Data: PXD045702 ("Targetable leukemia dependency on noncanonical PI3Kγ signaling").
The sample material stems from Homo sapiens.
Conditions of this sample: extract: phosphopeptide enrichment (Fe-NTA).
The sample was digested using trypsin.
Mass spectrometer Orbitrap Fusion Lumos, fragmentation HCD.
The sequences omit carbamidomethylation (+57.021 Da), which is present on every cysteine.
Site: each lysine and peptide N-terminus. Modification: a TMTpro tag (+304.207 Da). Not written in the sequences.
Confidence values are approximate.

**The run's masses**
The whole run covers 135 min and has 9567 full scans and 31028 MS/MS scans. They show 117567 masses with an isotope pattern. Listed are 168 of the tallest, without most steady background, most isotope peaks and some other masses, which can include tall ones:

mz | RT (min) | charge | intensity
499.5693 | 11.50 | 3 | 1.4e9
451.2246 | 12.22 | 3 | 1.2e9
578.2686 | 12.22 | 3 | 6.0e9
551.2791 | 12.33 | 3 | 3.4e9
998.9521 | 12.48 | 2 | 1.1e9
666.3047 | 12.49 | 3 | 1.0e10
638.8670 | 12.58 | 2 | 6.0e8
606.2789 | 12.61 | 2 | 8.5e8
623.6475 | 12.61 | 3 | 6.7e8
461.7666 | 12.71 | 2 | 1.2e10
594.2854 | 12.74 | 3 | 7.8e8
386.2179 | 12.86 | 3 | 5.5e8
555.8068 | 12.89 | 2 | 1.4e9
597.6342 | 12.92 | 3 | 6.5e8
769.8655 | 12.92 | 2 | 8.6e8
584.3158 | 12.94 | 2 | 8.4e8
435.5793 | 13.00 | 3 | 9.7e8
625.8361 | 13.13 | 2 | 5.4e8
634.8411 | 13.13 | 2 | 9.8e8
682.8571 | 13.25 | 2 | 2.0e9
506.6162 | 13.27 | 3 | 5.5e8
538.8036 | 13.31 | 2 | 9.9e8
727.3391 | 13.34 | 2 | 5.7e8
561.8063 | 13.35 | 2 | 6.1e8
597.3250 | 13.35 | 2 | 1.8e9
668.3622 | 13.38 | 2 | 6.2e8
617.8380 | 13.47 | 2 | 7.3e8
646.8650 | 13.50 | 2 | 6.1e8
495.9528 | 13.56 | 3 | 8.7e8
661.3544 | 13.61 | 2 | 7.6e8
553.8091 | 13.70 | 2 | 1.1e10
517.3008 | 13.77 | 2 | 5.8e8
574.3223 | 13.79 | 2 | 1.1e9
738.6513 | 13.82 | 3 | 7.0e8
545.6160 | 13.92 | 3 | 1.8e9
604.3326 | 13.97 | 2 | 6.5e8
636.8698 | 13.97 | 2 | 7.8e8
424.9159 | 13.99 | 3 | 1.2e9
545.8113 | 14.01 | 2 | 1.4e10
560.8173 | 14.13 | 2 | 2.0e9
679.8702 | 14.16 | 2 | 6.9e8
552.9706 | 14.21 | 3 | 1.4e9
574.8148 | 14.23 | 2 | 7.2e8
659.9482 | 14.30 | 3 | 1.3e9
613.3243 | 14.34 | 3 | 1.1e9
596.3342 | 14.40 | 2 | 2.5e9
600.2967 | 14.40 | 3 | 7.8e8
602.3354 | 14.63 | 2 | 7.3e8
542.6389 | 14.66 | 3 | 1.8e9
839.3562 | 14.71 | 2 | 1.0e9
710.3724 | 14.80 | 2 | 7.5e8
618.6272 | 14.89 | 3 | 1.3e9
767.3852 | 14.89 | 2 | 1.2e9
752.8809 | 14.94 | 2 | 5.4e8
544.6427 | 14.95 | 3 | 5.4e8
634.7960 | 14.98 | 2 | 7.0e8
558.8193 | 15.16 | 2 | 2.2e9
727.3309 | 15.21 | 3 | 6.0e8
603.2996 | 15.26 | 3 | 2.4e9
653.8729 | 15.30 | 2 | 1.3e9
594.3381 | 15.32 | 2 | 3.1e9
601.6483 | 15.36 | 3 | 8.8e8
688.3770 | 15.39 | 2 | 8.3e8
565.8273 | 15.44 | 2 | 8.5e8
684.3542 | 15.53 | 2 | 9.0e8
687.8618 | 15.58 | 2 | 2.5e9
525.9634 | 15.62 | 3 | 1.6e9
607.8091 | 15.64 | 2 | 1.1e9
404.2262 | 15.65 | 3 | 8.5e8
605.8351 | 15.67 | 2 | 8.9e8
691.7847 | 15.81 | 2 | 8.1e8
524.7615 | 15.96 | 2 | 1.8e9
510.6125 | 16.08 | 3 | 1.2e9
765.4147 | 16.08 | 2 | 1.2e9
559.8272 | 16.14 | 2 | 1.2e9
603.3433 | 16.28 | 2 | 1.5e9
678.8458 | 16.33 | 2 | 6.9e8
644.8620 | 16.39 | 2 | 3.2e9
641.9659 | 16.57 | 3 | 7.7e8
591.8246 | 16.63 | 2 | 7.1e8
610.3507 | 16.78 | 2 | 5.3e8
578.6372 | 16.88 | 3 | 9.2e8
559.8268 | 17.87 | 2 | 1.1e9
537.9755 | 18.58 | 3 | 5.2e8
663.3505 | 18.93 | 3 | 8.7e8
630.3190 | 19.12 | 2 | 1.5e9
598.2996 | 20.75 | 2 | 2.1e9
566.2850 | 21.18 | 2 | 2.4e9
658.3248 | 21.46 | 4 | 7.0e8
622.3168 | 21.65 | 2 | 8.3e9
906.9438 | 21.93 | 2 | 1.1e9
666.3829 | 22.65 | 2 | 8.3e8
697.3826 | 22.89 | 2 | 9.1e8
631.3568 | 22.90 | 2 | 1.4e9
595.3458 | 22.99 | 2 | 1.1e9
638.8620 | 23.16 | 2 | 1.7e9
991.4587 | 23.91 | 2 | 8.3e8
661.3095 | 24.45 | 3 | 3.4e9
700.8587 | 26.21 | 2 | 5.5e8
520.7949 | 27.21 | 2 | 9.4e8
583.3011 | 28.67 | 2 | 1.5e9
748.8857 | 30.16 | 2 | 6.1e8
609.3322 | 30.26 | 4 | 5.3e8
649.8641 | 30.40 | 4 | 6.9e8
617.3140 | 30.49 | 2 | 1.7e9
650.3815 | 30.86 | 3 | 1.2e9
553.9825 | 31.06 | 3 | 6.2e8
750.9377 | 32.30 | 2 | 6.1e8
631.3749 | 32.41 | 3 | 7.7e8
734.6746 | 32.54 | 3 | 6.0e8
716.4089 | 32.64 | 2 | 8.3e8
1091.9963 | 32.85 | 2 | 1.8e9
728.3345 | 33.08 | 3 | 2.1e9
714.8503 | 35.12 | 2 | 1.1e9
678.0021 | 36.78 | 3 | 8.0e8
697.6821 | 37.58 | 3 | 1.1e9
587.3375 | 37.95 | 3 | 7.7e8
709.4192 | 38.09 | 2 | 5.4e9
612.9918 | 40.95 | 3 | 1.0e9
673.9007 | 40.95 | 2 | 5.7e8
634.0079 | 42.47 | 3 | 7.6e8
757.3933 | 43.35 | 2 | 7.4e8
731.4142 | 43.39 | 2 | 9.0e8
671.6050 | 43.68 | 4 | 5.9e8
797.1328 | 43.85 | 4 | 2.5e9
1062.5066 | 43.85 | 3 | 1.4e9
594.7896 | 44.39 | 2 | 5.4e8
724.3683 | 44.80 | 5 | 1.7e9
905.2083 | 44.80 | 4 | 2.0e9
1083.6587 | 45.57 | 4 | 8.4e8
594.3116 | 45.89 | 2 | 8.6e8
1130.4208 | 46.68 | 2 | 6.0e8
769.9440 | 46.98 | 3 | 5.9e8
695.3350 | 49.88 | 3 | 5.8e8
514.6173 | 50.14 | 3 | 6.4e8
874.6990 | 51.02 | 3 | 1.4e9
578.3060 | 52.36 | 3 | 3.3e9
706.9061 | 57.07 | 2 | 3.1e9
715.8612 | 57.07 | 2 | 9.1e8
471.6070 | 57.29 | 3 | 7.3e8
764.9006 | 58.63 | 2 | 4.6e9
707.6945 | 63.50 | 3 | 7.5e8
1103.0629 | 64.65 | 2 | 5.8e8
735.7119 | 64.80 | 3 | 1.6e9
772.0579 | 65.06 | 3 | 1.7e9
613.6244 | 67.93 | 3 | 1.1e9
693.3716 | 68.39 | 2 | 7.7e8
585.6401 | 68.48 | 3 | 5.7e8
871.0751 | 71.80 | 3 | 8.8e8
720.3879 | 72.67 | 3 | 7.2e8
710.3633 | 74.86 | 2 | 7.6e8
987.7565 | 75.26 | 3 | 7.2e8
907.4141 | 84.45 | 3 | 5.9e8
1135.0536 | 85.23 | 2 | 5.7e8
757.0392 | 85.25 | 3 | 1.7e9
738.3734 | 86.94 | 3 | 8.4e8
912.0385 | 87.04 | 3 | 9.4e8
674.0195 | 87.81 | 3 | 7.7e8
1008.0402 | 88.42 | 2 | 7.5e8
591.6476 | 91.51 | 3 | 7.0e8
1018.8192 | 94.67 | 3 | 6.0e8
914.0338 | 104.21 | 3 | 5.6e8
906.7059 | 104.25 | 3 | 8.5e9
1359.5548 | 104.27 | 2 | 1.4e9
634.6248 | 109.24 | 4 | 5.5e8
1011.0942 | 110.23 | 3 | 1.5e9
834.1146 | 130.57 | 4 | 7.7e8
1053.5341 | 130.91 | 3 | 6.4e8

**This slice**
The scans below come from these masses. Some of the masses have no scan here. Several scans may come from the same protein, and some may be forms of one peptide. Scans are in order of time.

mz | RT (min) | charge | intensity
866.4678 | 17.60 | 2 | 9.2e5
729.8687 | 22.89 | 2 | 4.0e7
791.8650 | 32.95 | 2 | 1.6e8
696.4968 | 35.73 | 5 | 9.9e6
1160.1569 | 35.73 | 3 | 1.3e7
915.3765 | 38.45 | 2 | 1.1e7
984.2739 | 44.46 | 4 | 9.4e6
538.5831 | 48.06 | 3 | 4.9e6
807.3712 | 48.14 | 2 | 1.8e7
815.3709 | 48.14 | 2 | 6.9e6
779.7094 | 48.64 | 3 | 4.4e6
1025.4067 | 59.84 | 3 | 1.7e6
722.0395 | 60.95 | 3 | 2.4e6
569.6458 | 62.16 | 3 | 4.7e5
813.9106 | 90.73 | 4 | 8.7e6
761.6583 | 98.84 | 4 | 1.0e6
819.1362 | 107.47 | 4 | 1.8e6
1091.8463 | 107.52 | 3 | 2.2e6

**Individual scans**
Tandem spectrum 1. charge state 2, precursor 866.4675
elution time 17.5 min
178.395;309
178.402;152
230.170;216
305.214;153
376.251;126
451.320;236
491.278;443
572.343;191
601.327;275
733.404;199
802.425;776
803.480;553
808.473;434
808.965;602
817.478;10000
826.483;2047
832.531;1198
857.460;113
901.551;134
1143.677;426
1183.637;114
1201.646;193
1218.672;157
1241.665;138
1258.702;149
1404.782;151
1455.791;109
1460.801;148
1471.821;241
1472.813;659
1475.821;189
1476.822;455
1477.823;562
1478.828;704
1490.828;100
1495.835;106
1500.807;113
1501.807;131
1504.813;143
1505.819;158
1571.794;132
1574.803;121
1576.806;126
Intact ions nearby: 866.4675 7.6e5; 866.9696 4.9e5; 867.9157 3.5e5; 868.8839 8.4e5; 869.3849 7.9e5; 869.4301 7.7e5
Sequences that fit:
* ADLES[Phospho]PQRK (0.99)
Protein: Krueppel-like factor 13 (KLF13, Q9Y2Y9)
Interpreted peaks: 817.478: precursor-H3PO4 2+, 832.531: y4, 802.425: b5-H3PO4, 491.278: b2, 1143.677: y7-H3PO4, 451.320: y1, 733.404: b4, 572.343: y7-H3PO4 2+, 305.214: tag ion, 1258.702: y8-H3PO4, 1241.665: y7, 901.551: y5-H3PO4, 376.251: b1, 1183.637: b8-H3PO4, 857.460: precursor-H2O 2+

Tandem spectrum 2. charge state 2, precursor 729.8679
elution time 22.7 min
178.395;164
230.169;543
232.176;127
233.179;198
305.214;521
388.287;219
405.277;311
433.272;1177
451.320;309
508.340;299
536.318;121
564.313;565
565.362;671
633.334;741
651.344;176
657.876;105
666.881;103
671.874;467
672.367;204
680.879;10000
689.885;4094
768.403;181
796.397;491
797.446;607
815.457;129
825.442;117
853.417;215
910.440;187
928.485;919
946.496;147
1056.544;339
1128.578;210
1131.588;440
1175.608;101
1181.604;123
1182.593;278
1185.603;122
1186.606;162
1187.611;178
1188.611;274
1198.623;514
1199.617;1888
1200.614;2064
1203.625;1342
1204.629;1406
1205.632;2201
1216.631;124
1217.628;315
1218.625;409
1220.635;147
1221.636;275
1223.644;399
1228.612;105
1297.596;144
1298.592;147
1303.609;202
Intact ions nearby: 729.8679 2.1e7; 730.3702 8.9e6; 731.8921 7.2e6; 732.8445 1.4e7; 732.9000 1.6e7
Sequences that fit:
* QMS[Phospho]YGGK (0.99)
Protein: RNA-binding protein 7 (RBM7, Q9Y580)
Interpreted peaks: 680.879: precursor-H3PO4 2+, 433.272: b1, 928.485: y6-H3PO4, 633.334: b3-H3PO4, 565.362: y3, 797.446: y5-H3PO4, 564.313: b2, 305.214: tag ion, 796.397: b4-H3PO4, 405.277: a1, 451.320: y1, 508.340: y2, 853.417: b5-H3PO4, 910.440: b6-H3PO4, 536.318: a2

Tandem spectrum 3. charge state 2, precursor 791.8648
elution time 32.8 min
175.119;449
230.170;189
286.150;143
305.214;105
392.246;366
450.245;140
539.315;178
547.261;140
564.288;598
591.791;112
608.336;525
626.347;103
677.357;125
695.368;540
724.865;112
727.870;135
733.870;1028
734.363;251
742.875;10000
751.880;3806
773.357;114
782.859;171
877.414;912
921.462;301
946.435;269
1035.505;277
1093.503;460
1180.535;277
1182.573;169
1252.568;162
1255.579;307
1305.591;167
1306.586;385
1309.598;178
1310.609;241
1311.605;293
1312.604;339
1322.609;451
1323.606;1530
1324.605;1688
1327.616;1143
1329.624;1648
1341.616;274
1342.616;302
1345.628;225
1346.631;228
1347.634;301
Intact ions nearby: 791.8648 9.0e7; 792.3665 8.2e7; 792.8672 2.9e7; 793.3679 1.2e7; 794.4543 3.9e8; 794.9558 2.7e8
Sequences that fit:
* SFS[Phospho]SPENFQR (0.70)
* SFSS[Phospho]PENFQR (0.30)
Same sequence; the site is what is uncertain.
Protein: RNA-binding protein 7 (RBM7, Q9Y580)
Interpreted peaks (first sequence): 742.875: precursor-H3PO4 2+, 877.414: y7, 564.288: y4, 695.368: b4-H3PO4, 608.336: b3-H3PO4, 1093.503: y9-H3PO4, 175.119: y1, 392.246: b1, 921.462: b6-H3PO4, 1035.505: b7-H3PO4, 946.435: y8-H3PO4, 539.315: b2, 782.859: precursor-H2O 2+, 1182.573: b8-H3PO4, 286.150: y2-NH3, 547.261: y4-NH3, 450.245: y3, 773.357: y6-NH3, 305.214: tag ion

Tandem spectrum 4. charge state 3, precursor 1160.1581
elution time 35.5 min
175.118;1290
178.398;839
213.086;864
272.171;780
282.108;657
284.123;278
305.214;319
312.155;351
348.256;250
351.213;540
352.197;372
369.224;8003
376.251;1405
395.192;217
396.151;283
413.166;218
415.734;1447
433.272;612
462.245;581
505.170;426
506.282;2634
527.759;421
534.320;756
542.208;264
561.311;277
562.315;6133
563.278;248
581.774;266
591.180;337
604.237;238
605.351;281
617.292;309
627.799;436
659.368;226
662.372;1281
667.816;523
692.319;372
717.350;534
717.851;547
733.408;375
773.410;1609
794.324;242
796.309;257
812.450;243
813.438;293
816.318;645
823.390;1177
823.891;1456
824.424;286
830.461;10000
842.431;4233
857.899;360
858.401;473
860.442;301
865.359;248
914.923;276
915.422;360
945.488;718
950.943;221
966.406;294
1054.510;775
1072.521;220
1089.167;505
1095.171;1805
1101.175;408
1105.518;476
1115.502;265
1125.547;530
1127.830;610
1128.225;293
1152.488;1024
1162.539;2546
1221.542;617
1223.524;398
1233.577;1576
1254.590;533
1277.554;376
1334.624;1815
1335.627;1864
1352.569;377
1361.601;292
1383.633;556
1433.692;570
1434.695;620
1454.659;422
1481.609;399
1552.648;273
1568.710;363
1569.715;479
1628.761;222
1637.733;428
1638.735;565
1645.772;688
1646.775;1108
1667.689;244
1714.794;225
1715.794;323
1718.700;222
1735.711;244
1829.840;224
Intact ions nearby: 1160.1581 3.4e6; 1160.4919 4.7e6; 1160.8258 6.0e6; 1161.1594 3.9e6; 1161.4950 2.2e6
Sequences that fit:
* AGEPNS[Phospho]PDAEEANS[Phospho]PDVTAGCDPAGVHPPR (0.99)
Protein: RNA cytosine C(5)-methyltransferase NSUN2 (NSUN2, Q08J23)
Interpreted peaks: 830.461: y8, 369.224: y3, 562.315: b3, 842.431: b6-H3PO4, 506.282: y4, 1162.539: y11, 1335.627: y13 M+1, 1334.624: y13, 773.410: b5, 1233.577: y12, 823.891: y16 2+ M+1, 415.734: y8 2+, 376.251: b1, 175.118: y1, 662.372: y6, 823.390: y16 2+, 1646.775: y16 M+1, 1152.488: b8, 213.086: internal-PD, 272.171: y2, 1054.510: b8-H3PO4, 534.320: a3, 945.488: y9, 1645.772: y16, 1434.695: y14 M+1, 433.272: b2, 462.245: internal-PAGVH, 1433.692: y14, 1383.633: b11-H3PO4, 717.851: y14 2+ M+1, 351.213: y3-H2O, 717.350: y14 2+, 1254.590: b10-H3PO4, 1125.547: b9-H3PO4, 667.816: y13 2+, 1569.715: b13-H3PO4 M+1, 1105.518: y10, 858.401: y17-H3PO4 2+ M+1, 1454.659: b12-H3PO4, 1481.609: b11, 1223.524: b9, 1352.569: b10, 733.408: y7, 352.197: y3-NH3, 1568.710: b13-H3PO4, 915.422: y18-H3PO4 2+ M+1, 857.899: y17-H3PO4 2+, 312.155: internal-PDV, 591.180: internal-PNS[Phospho]PD, 1715.794: y17-H3PO4 M+1, 305.214: tag ion, 617.292: y12 2+, 813.438: y8-NH3, 605.351: y5, 284.123: internal-GEP, 914.923: y18-H3PO4 2+, 1552.648: b12, 581.774: y11 2+, 542.208: internal-PDAEE, 348.256: a1, 1735.711: b14-H3PO4, 659.368: b4, 1714.794: y17-H3PO4, 413.166: internal-PDAE

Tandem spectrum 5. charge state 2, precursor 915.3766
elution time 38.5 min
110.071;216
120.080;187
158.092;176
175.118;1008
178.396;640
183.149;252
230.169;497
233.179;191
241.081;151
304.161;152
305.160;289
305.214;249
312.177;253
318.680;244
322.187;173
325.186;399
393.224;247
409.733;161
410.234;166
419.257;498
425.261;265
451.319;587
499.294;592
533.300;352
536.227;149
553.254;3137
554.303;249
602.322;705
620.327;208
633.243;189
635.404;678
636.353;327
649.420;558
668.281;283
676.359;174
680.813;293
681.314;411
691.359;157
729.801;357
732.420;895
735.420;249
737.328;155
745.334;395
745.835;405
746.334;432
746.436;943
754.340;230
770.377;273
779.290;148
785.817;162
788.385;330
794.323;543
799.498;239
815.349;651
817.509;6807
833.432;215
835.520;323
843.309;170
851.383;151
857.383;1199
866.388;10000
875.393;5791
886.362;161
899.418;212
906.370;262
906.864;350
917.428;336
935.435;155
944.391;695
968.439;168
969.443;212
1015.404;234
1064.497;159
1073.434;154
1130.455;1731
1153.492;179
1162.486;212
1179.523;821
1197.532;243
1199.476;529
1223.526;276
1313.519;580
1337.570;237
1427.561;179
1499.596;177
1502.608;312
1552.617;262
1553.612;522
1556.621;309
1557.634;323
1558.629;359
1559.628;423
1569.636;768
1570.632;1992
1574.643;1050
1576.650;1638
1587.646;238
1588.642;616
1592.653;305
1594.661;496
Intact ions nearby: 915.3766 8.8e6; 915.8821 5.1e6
Sequences that fit:
* NNS[Phospho]GEEFDCAFR (0.99)
Protein: RNA cytosine C(5)-methyltransferase NSUN2 (NSUN2, Q08J23)
Interpreted peaks: 866.388: precursor-H3PO4 2+, 553.254: y4, 1130.455: y9, 175.118: y1, 1179.523: b8-H3PO4, 602.322: b3-H3PO4, 944.391: y7, 815.349: y6, 1313.519: y11-H3PO4, 1199.476: y10-H3PO4, 419.257: b1, 533.300: b2, 906.864: precursor-NH3 2+, 917.428: b6-H3PO4, 788.385: b5-H3PO4, 305.160: y2-NH3, 668.281: y5, 906.370: precursor-H2O 2+, 305.214: tag ion, 393.224: y3, 1015.404: b6, 120.080: imm F, 158.092: y1-NH3, 322.187: y2, 886.362: b5, 1064.497: b7-H3PO4, 1073.434: y8, 536.227: y4-NH3

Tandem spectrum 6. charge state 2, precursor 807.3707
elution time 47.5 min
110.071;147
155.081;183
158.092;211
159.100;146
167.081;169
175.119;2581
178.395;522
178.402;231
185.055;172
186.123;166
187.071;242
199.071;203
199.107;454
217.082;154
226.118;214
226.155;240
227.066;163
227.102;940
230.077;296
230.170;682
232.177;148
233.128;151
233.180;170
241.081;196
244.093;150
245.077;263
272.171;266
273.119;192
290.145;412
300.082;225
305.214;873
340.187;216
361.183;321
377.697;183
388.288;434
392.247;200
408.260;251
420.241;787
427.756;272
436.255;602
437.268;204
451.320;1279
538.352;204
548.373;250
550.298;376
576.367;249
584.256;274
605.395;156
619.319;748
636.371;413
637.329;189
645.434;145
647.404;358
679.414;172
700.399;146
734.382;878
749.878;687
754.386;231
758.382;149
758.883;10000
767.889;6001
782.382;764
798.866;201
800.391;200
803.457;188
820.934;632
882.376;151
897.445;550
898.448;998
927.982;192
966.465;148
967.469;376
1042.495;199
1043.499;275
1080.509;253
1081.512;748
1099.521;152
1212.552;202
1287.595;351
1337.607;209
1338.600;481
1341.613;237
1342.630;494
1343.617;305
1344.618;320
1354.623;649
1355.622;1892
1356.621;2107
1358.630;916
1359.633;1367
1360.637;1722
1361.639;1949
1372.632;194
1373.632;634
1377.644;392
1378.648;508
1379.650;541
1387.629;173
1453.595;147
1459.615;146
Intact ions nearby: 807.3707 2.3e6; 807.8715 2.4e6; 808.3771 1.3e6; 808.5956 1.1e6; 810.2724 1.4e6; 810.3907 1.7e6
Sequences that fit:
* MNS[Phospho]YPYLADR (0.99)
Protein: RNA-binding protein 7 (RBM7, Q9Y580)
Interpreted peaks: 175.119: y1, 734.382: y6, 305.214: tag ion, 782.382: b4-H3PO4, 619.319: b3-H3PO4, 436.255: b1, 897.445: y7, 290.145: y2, 550.298: b2, 361.183: y3, 1080.509: y9-H3PO4, 408.260: a1, 158.092: y1-NH3, 1042.495: b6-H3PO4, 273.119: y2-NH3, 637.329: y5, 758.382: precursor-H3PO4 2+, 966.465: y8-H3PO4

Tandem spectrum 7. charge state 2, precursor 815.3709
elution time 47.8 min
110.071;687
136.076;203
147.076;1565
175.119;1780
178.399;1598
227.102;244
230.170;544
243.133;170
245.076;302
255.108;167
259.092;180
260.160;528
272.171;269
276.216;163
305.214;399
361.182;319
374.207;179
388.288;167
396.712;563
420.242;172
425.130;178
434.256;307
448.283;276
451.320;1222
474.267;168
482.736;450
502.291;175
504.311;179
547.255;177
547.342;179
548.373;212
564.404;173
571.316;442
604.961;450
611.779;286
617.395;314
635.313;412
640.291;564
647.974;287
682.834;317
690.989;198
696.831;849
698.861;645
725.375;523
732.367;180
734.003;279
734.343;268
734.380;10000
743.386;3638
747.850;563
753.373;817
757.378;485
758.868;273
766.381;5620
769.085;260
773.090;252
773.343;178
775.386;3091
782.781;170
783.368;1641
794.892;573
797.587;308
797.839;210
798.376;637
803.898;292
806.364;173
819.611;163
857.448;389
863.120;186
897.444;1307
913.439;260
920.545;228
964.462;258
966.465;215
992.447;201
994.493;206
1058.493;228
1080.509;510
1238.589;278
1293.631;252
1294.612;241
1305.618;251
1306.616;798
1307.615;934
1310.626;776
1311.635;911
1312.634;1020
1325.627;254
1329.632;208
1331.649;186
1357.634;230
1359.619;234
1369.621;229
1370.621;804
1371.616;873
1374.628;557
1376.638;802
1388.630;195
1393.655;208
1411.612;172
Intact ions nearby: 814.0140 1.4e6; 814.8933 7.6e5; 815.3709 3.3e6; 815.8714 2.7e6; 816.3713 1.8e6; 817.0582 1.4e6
Compared with scan 6, this peptide measures about 16.00 Da heavier. The peaks in common include that scan's y1, y3, y6 and y7.
Sequences that fit:
* M[Oxidation]NS[Phospho]YPYLADR (0.99)
Protein: RNA-binding protein 7 (RBM7, Q9Y580)
Interpreted peaks: 734.380: y6, 766.381: precursor-H3PO4 2+, 175.119: y1, 783.368: precursor-CH4SO 2+, 897.444: y7, 798.376: b4-H3PO4, 1080.509: y9-H3PO4, 635.313: b3-H3PO4, 305.214: tag ion, 361.182: y3, 1357.634: b9-H3PO4, 1058.493: b6-H3PO4, 966.465: y8-H3PO4, 136.076: imm Y, 374.207: internal-PYL, 502.291: b2-CH4SO, 806.364: precursor-H2O 2+, 474.267: y4

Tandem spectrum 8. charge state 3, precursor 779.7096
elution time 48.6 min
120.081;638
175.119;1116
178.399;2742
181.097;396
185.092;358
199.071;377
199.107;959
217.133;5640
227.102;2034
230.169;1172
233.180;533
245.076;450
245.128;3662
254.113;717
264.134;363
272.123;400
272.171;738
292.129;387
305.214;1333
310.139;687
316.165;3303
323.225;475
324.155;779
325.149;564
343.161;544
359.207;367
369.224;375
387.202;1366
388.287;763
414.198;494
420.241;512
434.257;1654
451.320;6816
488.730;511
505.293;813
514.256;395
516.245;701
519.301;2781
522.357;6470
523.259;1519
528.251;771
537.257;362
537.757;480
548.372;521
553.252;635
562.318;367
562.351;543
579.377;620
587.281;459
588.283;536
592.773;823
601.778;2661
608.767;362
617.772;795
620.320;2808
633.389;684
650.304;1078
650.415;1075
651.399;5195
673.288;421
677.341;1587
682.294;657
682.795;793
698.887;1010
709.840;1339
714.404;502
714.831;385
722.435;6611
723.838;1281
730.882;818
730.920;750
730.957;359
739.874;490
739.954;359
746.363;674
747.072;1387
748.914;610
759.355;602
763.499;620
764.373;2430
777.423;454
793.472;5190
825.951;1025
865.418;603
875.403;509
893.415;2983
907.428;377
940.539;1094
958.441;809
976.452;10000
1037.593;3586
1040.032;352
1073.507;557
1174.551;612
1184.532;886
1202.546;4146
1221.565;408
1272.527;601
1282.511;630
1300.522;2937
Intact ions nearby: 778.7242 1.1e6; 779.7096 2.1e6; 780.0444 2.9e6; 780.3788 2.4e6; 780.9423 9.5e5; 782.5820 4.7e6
Sequences that fit:
* EADGSET[Phospho]PEPFAAEAK (0.99)
Protein: Staphylococcal nuclease domain-containing protein 1 (SND1, Q7KZF4)
Interpreted peaks: 976.452: b7-H3PO4, 451.320: y1, 722.435: y4, 522.357: y2, 217.133: internal-PF-CO, 651.399: y3, 793.472: y5, 1202.546: b9-H3PO4, 245.128: internal-PF, 1037.593: y7, 316.165: internal-PFA, 893.415: b6, 1300.522: b9, 620.320: b3, 519.301: y7 2+, 764.373: b5, 227.102: internal-PE, 434.257: b1, 677.341: b4, 387.202: internal-PFAA, 305.214: tag ion, 940.539: y6, 199.107: internal-PE-CO, 505.293: b2, 324.155: internal-PEP, 254.113: internal-AAE-H2O, 516.245: internal-PFAAE, 633.389: y3-H2O, 746.363: b5-H2O, 120.081: imm F, 1282.511: b9-H2O, 865.418: a6, 1272.527: a9, 1073.507: b8-H3PO4, 343.161: internal-AAEA, 875.403: b6-H2O, 587.281: internal-PFAAEA, 272.123: internal-AAE

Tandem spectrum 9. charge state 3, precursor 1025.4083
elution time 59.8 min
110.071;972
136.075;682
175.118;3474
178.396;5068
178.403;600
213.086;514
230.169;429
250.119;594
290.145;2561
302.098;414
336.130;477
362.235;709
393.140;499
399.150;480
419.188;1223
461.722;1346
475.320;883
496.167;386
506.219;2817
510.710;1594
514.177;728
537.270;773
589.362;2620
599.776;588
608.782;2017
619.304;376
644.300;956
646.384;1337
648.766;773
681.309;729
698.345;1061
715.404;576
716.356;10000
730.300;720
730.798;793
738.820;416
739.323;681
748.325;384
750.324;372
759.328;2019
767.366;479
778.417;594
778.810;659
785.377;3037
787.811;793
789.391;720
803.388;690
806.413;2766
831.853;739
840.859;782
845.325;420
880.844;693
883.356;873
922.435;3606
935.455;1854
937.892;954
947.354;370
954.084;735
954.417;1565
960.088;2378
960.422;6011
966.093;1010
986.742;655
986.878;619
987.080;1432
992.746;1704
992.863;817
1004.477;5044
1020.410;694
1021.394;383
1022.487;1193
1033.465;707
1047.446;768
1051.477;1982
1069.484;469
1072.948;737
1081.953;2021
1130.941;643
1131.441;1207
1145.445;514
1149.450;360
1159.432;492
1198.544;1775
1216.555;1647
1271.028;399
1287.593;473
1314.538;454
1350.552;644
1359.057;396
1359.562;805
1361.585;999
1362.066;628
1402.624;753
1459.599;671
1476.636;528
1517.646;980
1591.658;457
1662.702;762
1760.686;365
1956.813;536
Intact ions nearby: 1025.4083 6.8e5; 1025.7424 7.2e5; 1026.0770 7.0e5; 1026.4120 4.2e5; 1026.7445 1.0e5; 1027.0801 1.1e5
Sequences that fit:
* GLNGCES[Phospho]PDADDYFEHS[Phospho]PLSEDR (0.99)
Protein: Isoform MEFA of Myocyte-specific enhancer factor 2A (MEF2A, Q02078-2)
Interpreted peaks: 716.356: y6, 1004.477: b7-H3PO4, 922.435: y8-H3PO4, 175.118: y1, 785.377: y7-H3PO4, 506.219: y4, 806.413: b5, 589.362: b3, 290.145: y2, 1051.477: y9-H3PO4, 935.455: b6, 1198.544: y10-H3PO4, 992.746: precursor-H3PO4 3+, 1216.555: b9-H3PO4, 510.710: y8 2+, 461.722: y8-H3PO4 2+, 646.384: b4, 419.188: y3, 1131.441: y9-H2O, 698.345: y6-H2O, 1517.646: b12-H3PO4, 110.071: imm H, 937.892: y16-H3PO4 2+, 475.320: b2, 883.356: y7, 730.798: y11 2+ M+1, 787.811: y12 2+, 648.766: y10 2+, 1047.446: b16-H3PO4 2+, 1662.702: y14-H3PO4, 1402.624: b11-H3PO4, 831.853: y14-H3PO4 2+, 681.309: y11-H3PO4 2+, 514.177: internal-PDADD, 730.300: y11 2+, 789.391: b5-NH3, 362.235: b1, 1020.410: y8, 880.844: y14 2+, 136.075: imm Y, 739.323: y12-H3PO4 2+ M+1, 1459.599: y11, 778.810: y12-H2O 2+, 1130.941: b17-H3PO4 2+, 986.878: y16 2+, 778.417: a5, 599.776: y10-H3PO4 2+, 1956.813: b15-H3PO4, 1476.636: y12-H3PO4, 213.086: internal-PD, 399.150: internal-PDAD, 1287.593: b10-H3PO4, 1591.658: y13-H3PO4, 1314.538: b9, 845.325: y13 2+, 738.820: y12-H3PO4 2+, 302.098: internal-DAD, 1021.394: y17-H3PO4 2+, 619.304: y5, 1760.686: y14, 1149.450: y9

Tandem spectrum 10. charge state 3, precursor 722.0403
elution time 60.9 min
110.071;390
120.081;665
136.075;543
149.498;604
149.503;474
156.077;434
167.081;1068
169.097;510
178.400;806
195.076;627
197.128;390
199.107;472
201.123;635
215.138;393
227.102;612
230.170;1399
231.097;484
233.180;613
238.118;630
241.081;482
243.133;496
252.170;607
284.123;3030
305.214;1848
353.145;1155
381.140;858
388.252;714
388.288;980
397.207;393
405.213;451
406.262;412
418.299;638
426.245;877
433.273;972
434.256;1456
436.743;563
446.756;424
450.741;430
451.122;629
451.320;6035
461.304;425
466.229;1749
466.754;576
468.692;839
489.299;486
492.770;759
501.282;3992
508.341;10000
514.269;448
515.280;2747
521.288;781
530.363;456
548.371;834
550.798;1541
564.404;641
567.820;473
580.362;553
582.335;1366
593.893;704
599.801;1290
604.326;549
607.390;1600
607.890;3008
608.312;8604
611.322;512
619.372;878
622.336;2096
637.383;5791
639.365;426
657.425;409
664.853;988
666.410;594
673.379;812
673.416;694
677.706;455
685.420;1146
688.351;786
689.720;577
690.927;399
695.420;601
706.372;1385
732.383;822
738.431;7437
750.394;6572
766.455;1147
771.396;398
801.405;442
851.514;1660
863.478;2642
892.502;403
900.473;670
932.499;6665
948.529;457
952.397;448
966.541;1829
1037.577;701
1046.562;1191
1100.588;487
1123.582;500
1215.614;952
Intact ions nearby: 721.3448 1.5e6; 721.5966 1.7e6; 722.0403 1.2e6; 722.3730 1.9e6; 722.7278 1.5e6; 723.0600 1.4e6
Sequences that fit:
* ESTQLS[Phospho]PADLTEGK (0.99)
Protein: RNA cytosine C(5)-methyltransferase NSUN2 (NSUN2, Q08J23)
Interpreted peaks: 508.341: y2, 738.431: y4, 932.499: b6-H3PO4, 750.394: b4, 451.320: y1, 637.383: y3, 284.123: internal-PAD, 863.478: b5, 622.336: b3, 305.214: tag ion, 966.541: y6, 851.514: y5, 434.256: b1, 1215.614: b9-H3PO4, 619.372: y3-H2O, 732.383: b4-H2O, 521.288: b2, 1037.577: y7, 451.122: internal-S[Phospho]PAD, 604.326: b3-H2O, 169.097: internal-PA, 1100.588: b8-H3PO4, 231.097: internal-TE, 567.820: y8 2+, 948.529: y6-H2O, 406.262: a1, 215.138: internal-LT, 397.207: internal-PADL, 197.128: internal-LT-H2O

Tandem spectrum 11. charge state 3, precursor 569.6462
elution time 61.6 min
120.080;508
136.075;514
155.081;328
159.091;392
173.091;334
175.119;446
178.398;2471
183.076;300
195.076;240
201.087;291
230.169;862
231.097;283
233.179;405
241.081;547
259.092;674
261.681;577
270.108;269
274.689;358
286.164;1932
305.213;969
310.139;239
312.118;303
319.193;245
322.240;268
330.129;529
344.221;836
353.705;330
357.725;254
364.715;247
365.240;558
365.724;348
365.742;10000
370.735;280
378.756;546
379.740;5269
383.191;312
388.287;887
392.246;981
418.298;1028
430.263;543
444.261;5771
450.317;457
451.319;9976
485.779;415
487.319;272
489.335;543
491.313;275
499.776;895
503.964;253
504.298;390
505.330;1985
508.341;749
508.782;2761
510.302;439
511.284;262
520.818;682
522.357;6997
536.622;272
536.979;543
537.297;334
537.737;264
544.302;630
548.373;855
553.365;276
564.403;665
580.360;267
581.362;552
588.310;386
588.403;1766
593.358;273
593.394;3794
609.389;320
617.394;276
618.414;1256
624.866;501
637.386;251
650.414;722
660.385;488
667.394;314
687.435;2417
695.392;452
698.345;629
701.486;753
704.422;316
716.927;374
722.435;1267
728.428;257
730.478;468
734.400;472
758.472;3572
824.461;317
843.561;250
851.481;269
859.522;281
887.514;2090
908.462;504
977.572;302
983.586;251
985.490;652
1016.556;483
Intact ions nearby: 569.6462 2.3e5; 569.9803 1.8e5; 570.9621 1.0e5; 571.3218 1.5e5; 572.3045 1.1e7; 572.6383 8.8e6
Sequences that fit:
* SLLS[Phospho]AEEAAK (0.99)
Protein: Staphylococcal nuclease domain-containing protein 1 (SND1, Q7KZF4)
Interpreted peaks: 451.319: y1, 522.357: y2, 593.394: y3, 758.472: b5-H3PO4, 687.435: b4-H3PO4, 887.514: b6-H3PO4, 505.330: b2, 722.435: y4, 618.414: b3, 392.246: b1, 305.213: tag ion, 985.490: b6, 261.681: y2 2+, 330.129: internal-AEE, 1016.556: b7-H3PO4, 704.422: y4-H2O, 312.118: internal-AEE-H2O, 487.319: b2-H2O, 851.481: y5

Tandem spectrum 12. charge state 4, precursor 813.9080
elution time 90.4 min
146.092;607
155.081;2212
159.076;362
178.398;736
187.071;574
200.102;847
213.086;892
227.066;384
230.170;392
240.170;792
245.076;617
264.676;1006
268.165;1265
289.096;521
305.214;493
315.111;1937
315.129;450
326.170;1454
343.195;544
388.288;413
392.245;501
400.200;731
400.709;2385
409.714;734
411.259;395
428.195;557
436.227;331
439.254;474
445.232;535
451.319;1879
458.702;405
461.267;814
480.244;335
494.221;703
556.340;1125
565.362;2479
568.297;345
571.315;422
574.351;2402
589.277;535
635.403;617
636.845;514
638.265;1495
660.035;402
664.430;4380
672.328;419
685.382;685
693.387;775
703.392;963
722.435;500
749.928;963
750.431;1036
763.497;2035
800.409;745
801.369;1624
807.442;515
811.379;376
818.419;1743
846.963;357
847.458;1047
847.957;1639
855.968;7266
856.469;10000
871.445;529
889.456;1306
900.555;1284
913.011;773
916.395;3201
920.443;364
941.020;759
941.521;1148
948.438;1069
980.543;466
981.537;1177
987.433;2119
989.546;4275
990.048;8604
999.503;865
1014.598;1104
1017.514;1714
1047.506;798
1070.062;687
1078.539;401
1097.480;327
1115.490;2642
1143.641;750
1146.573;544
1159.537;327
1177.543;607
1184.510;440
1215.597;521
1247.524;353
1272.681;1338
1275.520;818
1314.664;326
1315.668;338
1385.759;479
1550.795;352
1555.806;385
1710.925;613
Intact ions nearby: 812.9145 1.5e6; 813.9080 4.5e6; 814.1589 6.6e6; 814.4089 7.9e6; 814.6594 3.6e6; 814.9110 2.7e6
Sequences that fit:
* SS[Phospho]IEDAQCPGLPDLIEENHVVNK (0.95)
Protein: Disks large-associated protein 5 (DLGAP5, Q15398)
Interpreted peaks: 856.469: y12 2+ M+1, 990.048: y15 2+ M+1, 855.968: y12 2+, 664.430: y3, 989.546: y15 2+, 916.395: b5, 1115.490: b7, 565.362: y2, 574.351: b3-H3PO4, 155.081: internal-PG, 987.433: b6, 763.497: y4, 315.111: internal-CPG, 451.319: y1, 818.419: b5-H3PO4, 1017.514: b7-H3PO4, 847.957: y12-NH3 2+ M+1, 801.369: b4, 326.170: internal-LPD, 1272.681: y8, 889.456: b6-H3PO4, 900.555: y5, 268.165: internal-PGL, 941.521: y14 2+ M+1, 1014.598: y6, 847.458: y12-NH3 2+, 750.431: y10 2+ M+1, 703.392: b4-H3PO4, 749.928: y10 2+, 213.086: internal-PD, 200.102: internal-AQ, 1275.520: b8, 461.267: b2-H3PO4, 693.387: y9 2+, 941.020: y14 2+, 1143.641: y7, 245.076: internal-ED, 1710.925: y12, 1177.543: b8-H3PO4, 187.071: internal-DA, 428.195: internal-CPGL, 289.096: internal-QC, 807.442: y11 2+, 636.845: y8 2+, 392.245: b1, 305.214: tag ion, 1385.759: y9, 439.254: internal-LPDL, 980.543: y15-H2O 2+, 315.129: internal-DAQ, 672.328: b3, 660.035: y15 3+, 227.066: internal-ED-H2O, 159.076: internal-DA-CO, 846.963: y12-H2O 2+, 1247.524: a8, 568.297: internal-PDLIE, 480.244: internal-PGLPD, 1097.480: b7-H2O

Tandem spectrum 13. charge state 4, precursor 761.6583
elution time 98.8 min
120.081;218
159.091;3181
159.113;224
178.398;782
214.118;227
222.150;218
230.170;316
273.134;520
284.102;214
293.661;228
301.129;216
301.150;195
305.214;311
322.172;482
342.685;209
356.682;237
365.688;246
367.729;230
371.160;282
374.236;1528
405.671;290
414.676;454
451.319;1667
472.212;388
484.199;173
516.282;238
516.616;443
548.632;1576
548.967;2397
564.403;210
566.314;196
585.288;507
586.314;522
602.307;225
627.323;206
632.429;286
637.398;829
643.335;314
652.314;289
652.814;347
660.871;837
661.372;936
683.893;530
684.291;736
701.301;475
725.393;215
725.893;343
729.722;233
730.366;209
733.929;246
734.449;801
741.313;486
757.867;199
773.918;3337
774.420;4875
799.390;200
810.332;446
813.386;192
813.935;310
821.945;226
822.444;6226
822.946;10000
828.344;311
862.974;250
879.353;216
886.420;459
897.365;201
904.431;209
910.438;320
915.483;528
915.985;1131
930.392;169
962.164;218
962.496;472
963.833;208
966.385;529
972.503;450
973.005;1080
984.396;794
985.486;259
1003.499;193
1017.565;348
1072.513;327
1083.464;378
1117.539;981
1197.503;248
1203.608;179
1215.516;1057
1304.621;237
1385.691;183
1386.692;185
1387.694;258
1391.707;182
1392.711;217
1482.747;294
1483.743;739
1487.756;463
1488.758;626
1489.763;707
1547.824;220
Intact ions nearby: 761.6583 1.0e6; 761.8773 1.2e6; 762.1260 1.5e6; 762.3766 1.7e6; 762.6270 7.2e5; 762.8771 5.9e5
Sequences that fit: unidentified

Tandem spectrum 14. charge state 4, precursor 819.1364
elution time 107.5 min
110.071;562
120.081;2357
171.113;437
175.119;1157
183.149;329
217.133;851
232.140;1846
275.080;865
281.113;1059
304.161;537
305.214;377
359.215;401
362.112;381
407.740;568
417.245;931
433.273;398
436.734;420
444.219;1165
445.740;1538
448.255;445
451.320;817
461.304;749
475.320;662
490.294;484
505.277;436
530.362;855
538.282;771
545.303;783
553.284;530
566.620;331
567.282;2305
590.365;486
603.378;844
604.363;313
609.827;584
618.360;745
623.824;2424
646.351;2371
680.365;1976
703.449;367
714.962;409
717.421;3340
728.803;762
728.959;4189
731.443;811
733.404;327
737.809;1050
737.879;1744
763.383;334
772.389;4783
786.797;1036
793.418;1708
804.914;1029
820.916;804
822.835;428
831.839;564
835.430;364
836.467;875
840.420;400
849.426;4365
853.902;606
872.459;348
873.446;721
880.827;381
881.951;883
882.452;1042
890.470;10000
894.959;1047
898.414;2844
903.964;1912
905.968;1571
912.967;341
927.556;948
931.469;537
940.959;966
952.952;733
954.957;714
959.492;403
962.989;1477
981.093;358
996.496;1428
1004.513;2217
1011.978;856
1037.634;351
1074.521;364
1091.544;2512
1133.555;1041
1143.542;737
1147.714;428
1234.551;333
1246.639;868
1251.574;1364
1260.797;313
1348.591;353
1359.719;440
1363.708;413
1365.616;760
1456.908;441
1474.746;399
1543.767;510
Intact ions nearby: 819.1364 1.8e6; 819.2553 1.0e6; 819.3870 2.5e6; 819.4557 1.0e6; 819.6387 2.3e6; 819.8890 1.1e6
Sequences that fit:
* SLTTECHLLDS[Phospho]PGLNCSNPFTQLER (0.99)
Protein: Disks large-associated protein 5 (DLGAP5, Q15398)
Interpreted peaks: 890.470: y7, 772.389: b11-H3PO4 2+, 849.426: b13-H3PO4 2+, 898.414: b13 2+, 1091.544: y9, 623.824: b8 2+, 646.351: y5, 120.081: imm F, 567.282: b7 2+, 1004.513: y8, 680.365: b9 2+, 737.879: b10 2+, 793.418: y6, 905.968: b14-H3PO4 2+, 445.740: y7 2+, 962.989: b15-H3PO4 2+, 996.496: b6, 1251.574: y10, 175.119: y1, 1133.555: b7, 417.245: y3, 836.467: b5, 1246.639: b8, 275.080: internal-NC, 1011.978: b15 2+, 820.916: b12-H3PO4 2+, 545.303: y4, 1365.616: y11, 1143.542: b18-H3PO4 2+, 873.446: y7-NH3, 954.957: b14 2+, 110.071: imm H, 304.161: y2, 1543.767: b11-H3PO4, 1359.719: b9, 171.113: internal-GL, 436.734: y7-H2O 2+, 1474.746: b10, 362.112: internal-NCS, 305.214: tag ion, 1074.521: y9-NH3, 1348.591: y11-NH3, 872.459: y7-H2O, 1234.551: y10-NH3

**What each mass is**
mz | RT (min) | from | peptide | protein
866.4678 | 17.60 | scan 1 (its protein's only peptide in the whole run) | ADLES[Phospho]PQRK | KLF13 (rests on one peptide)
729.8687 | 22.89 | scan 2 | QMS[Phospho]YGGK | RBM7
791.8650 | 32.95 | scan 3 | SFS[Phospho]SPENFQR (site uncertain) | RBM7
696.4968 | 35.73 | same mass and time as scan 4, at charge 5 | AGEPNS[Phospho]PDAEEANS[Phospho]PDVTAGCDPAGVHPPR | NSUN2
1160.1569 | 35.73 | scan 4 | AGEPNS[Phospho]PDAEEANS[Phospho]PDVTAGCDPAGVHPPR | NSUN2
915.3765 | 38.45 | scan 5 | NNS[Phospho]GEEFDCAFR | NSUN2
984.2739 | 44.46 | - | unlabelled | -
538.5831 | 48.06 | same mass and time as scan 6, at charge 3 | MNS[Phospho]YPYLADR | RBM7
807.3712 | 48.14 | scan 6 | MNS[Phospho]YPYLADR | RBM7
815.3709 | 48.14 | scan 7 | M[Oxidation]NS[Phospho]YPYLADR | RBM7
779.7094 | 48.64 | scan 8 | EADGSET[Phospho]PEPFAAEAK | SND1
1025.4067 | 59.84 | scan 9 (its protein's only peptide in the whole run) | GLNGCES[Phospho]PDADDYFEHS[Phospho]PLSEDR | MEF2A (rests on one peptide)
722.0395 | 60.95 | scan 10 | ESTQLS[Phospho]PADLTEGK | NSUN2
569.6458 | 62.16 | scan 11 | SLLS[Phospho]AEEAAK | SND1
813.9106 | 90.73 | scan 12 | SS[Phospho]IEDAQCPGLPDLIEENHVVNK | DLGAP5
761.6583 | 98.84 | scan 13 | unlabelled | -
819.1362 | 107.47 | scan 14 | SLTTECHLLDS[Phospho]PGLNCSNPFTQLER | DLGAP5
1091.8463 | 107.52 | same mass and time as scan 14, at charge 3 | SLTTECHLLDS[Phospho]PGLNCSNPFTQLER | DLGAP5

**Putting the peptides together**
- Scans 2, 3, 6 and 7: 3 peptides of RNA-binding protein 7 (RBM7, Q9Y580). These scans cover residues 134-143, 153-159 and 202-211 of its 266 residues.
- Scans 4, 5 and 10: 3 peptides of RNA cytosine C(5)-methyltransferase NSUN2 (NSUN2, Q08J23). These scans cover residues 451-464, 591-602 and 738-767 of its 767 residues.
- Scans 8 and 11: 2 peptides of Staphylococcal nuclease domain-containing protein 1 (SND1, Q7KZF4). These scans cover residues 234-249 and 642-651 of its 910 residues.
- Scans 12 and 14: 2 peptides of Disks large-associated protein 5 (DLGAP5, Q15398). These scans cover residues 689-711 and 796-820 of its 846 residues.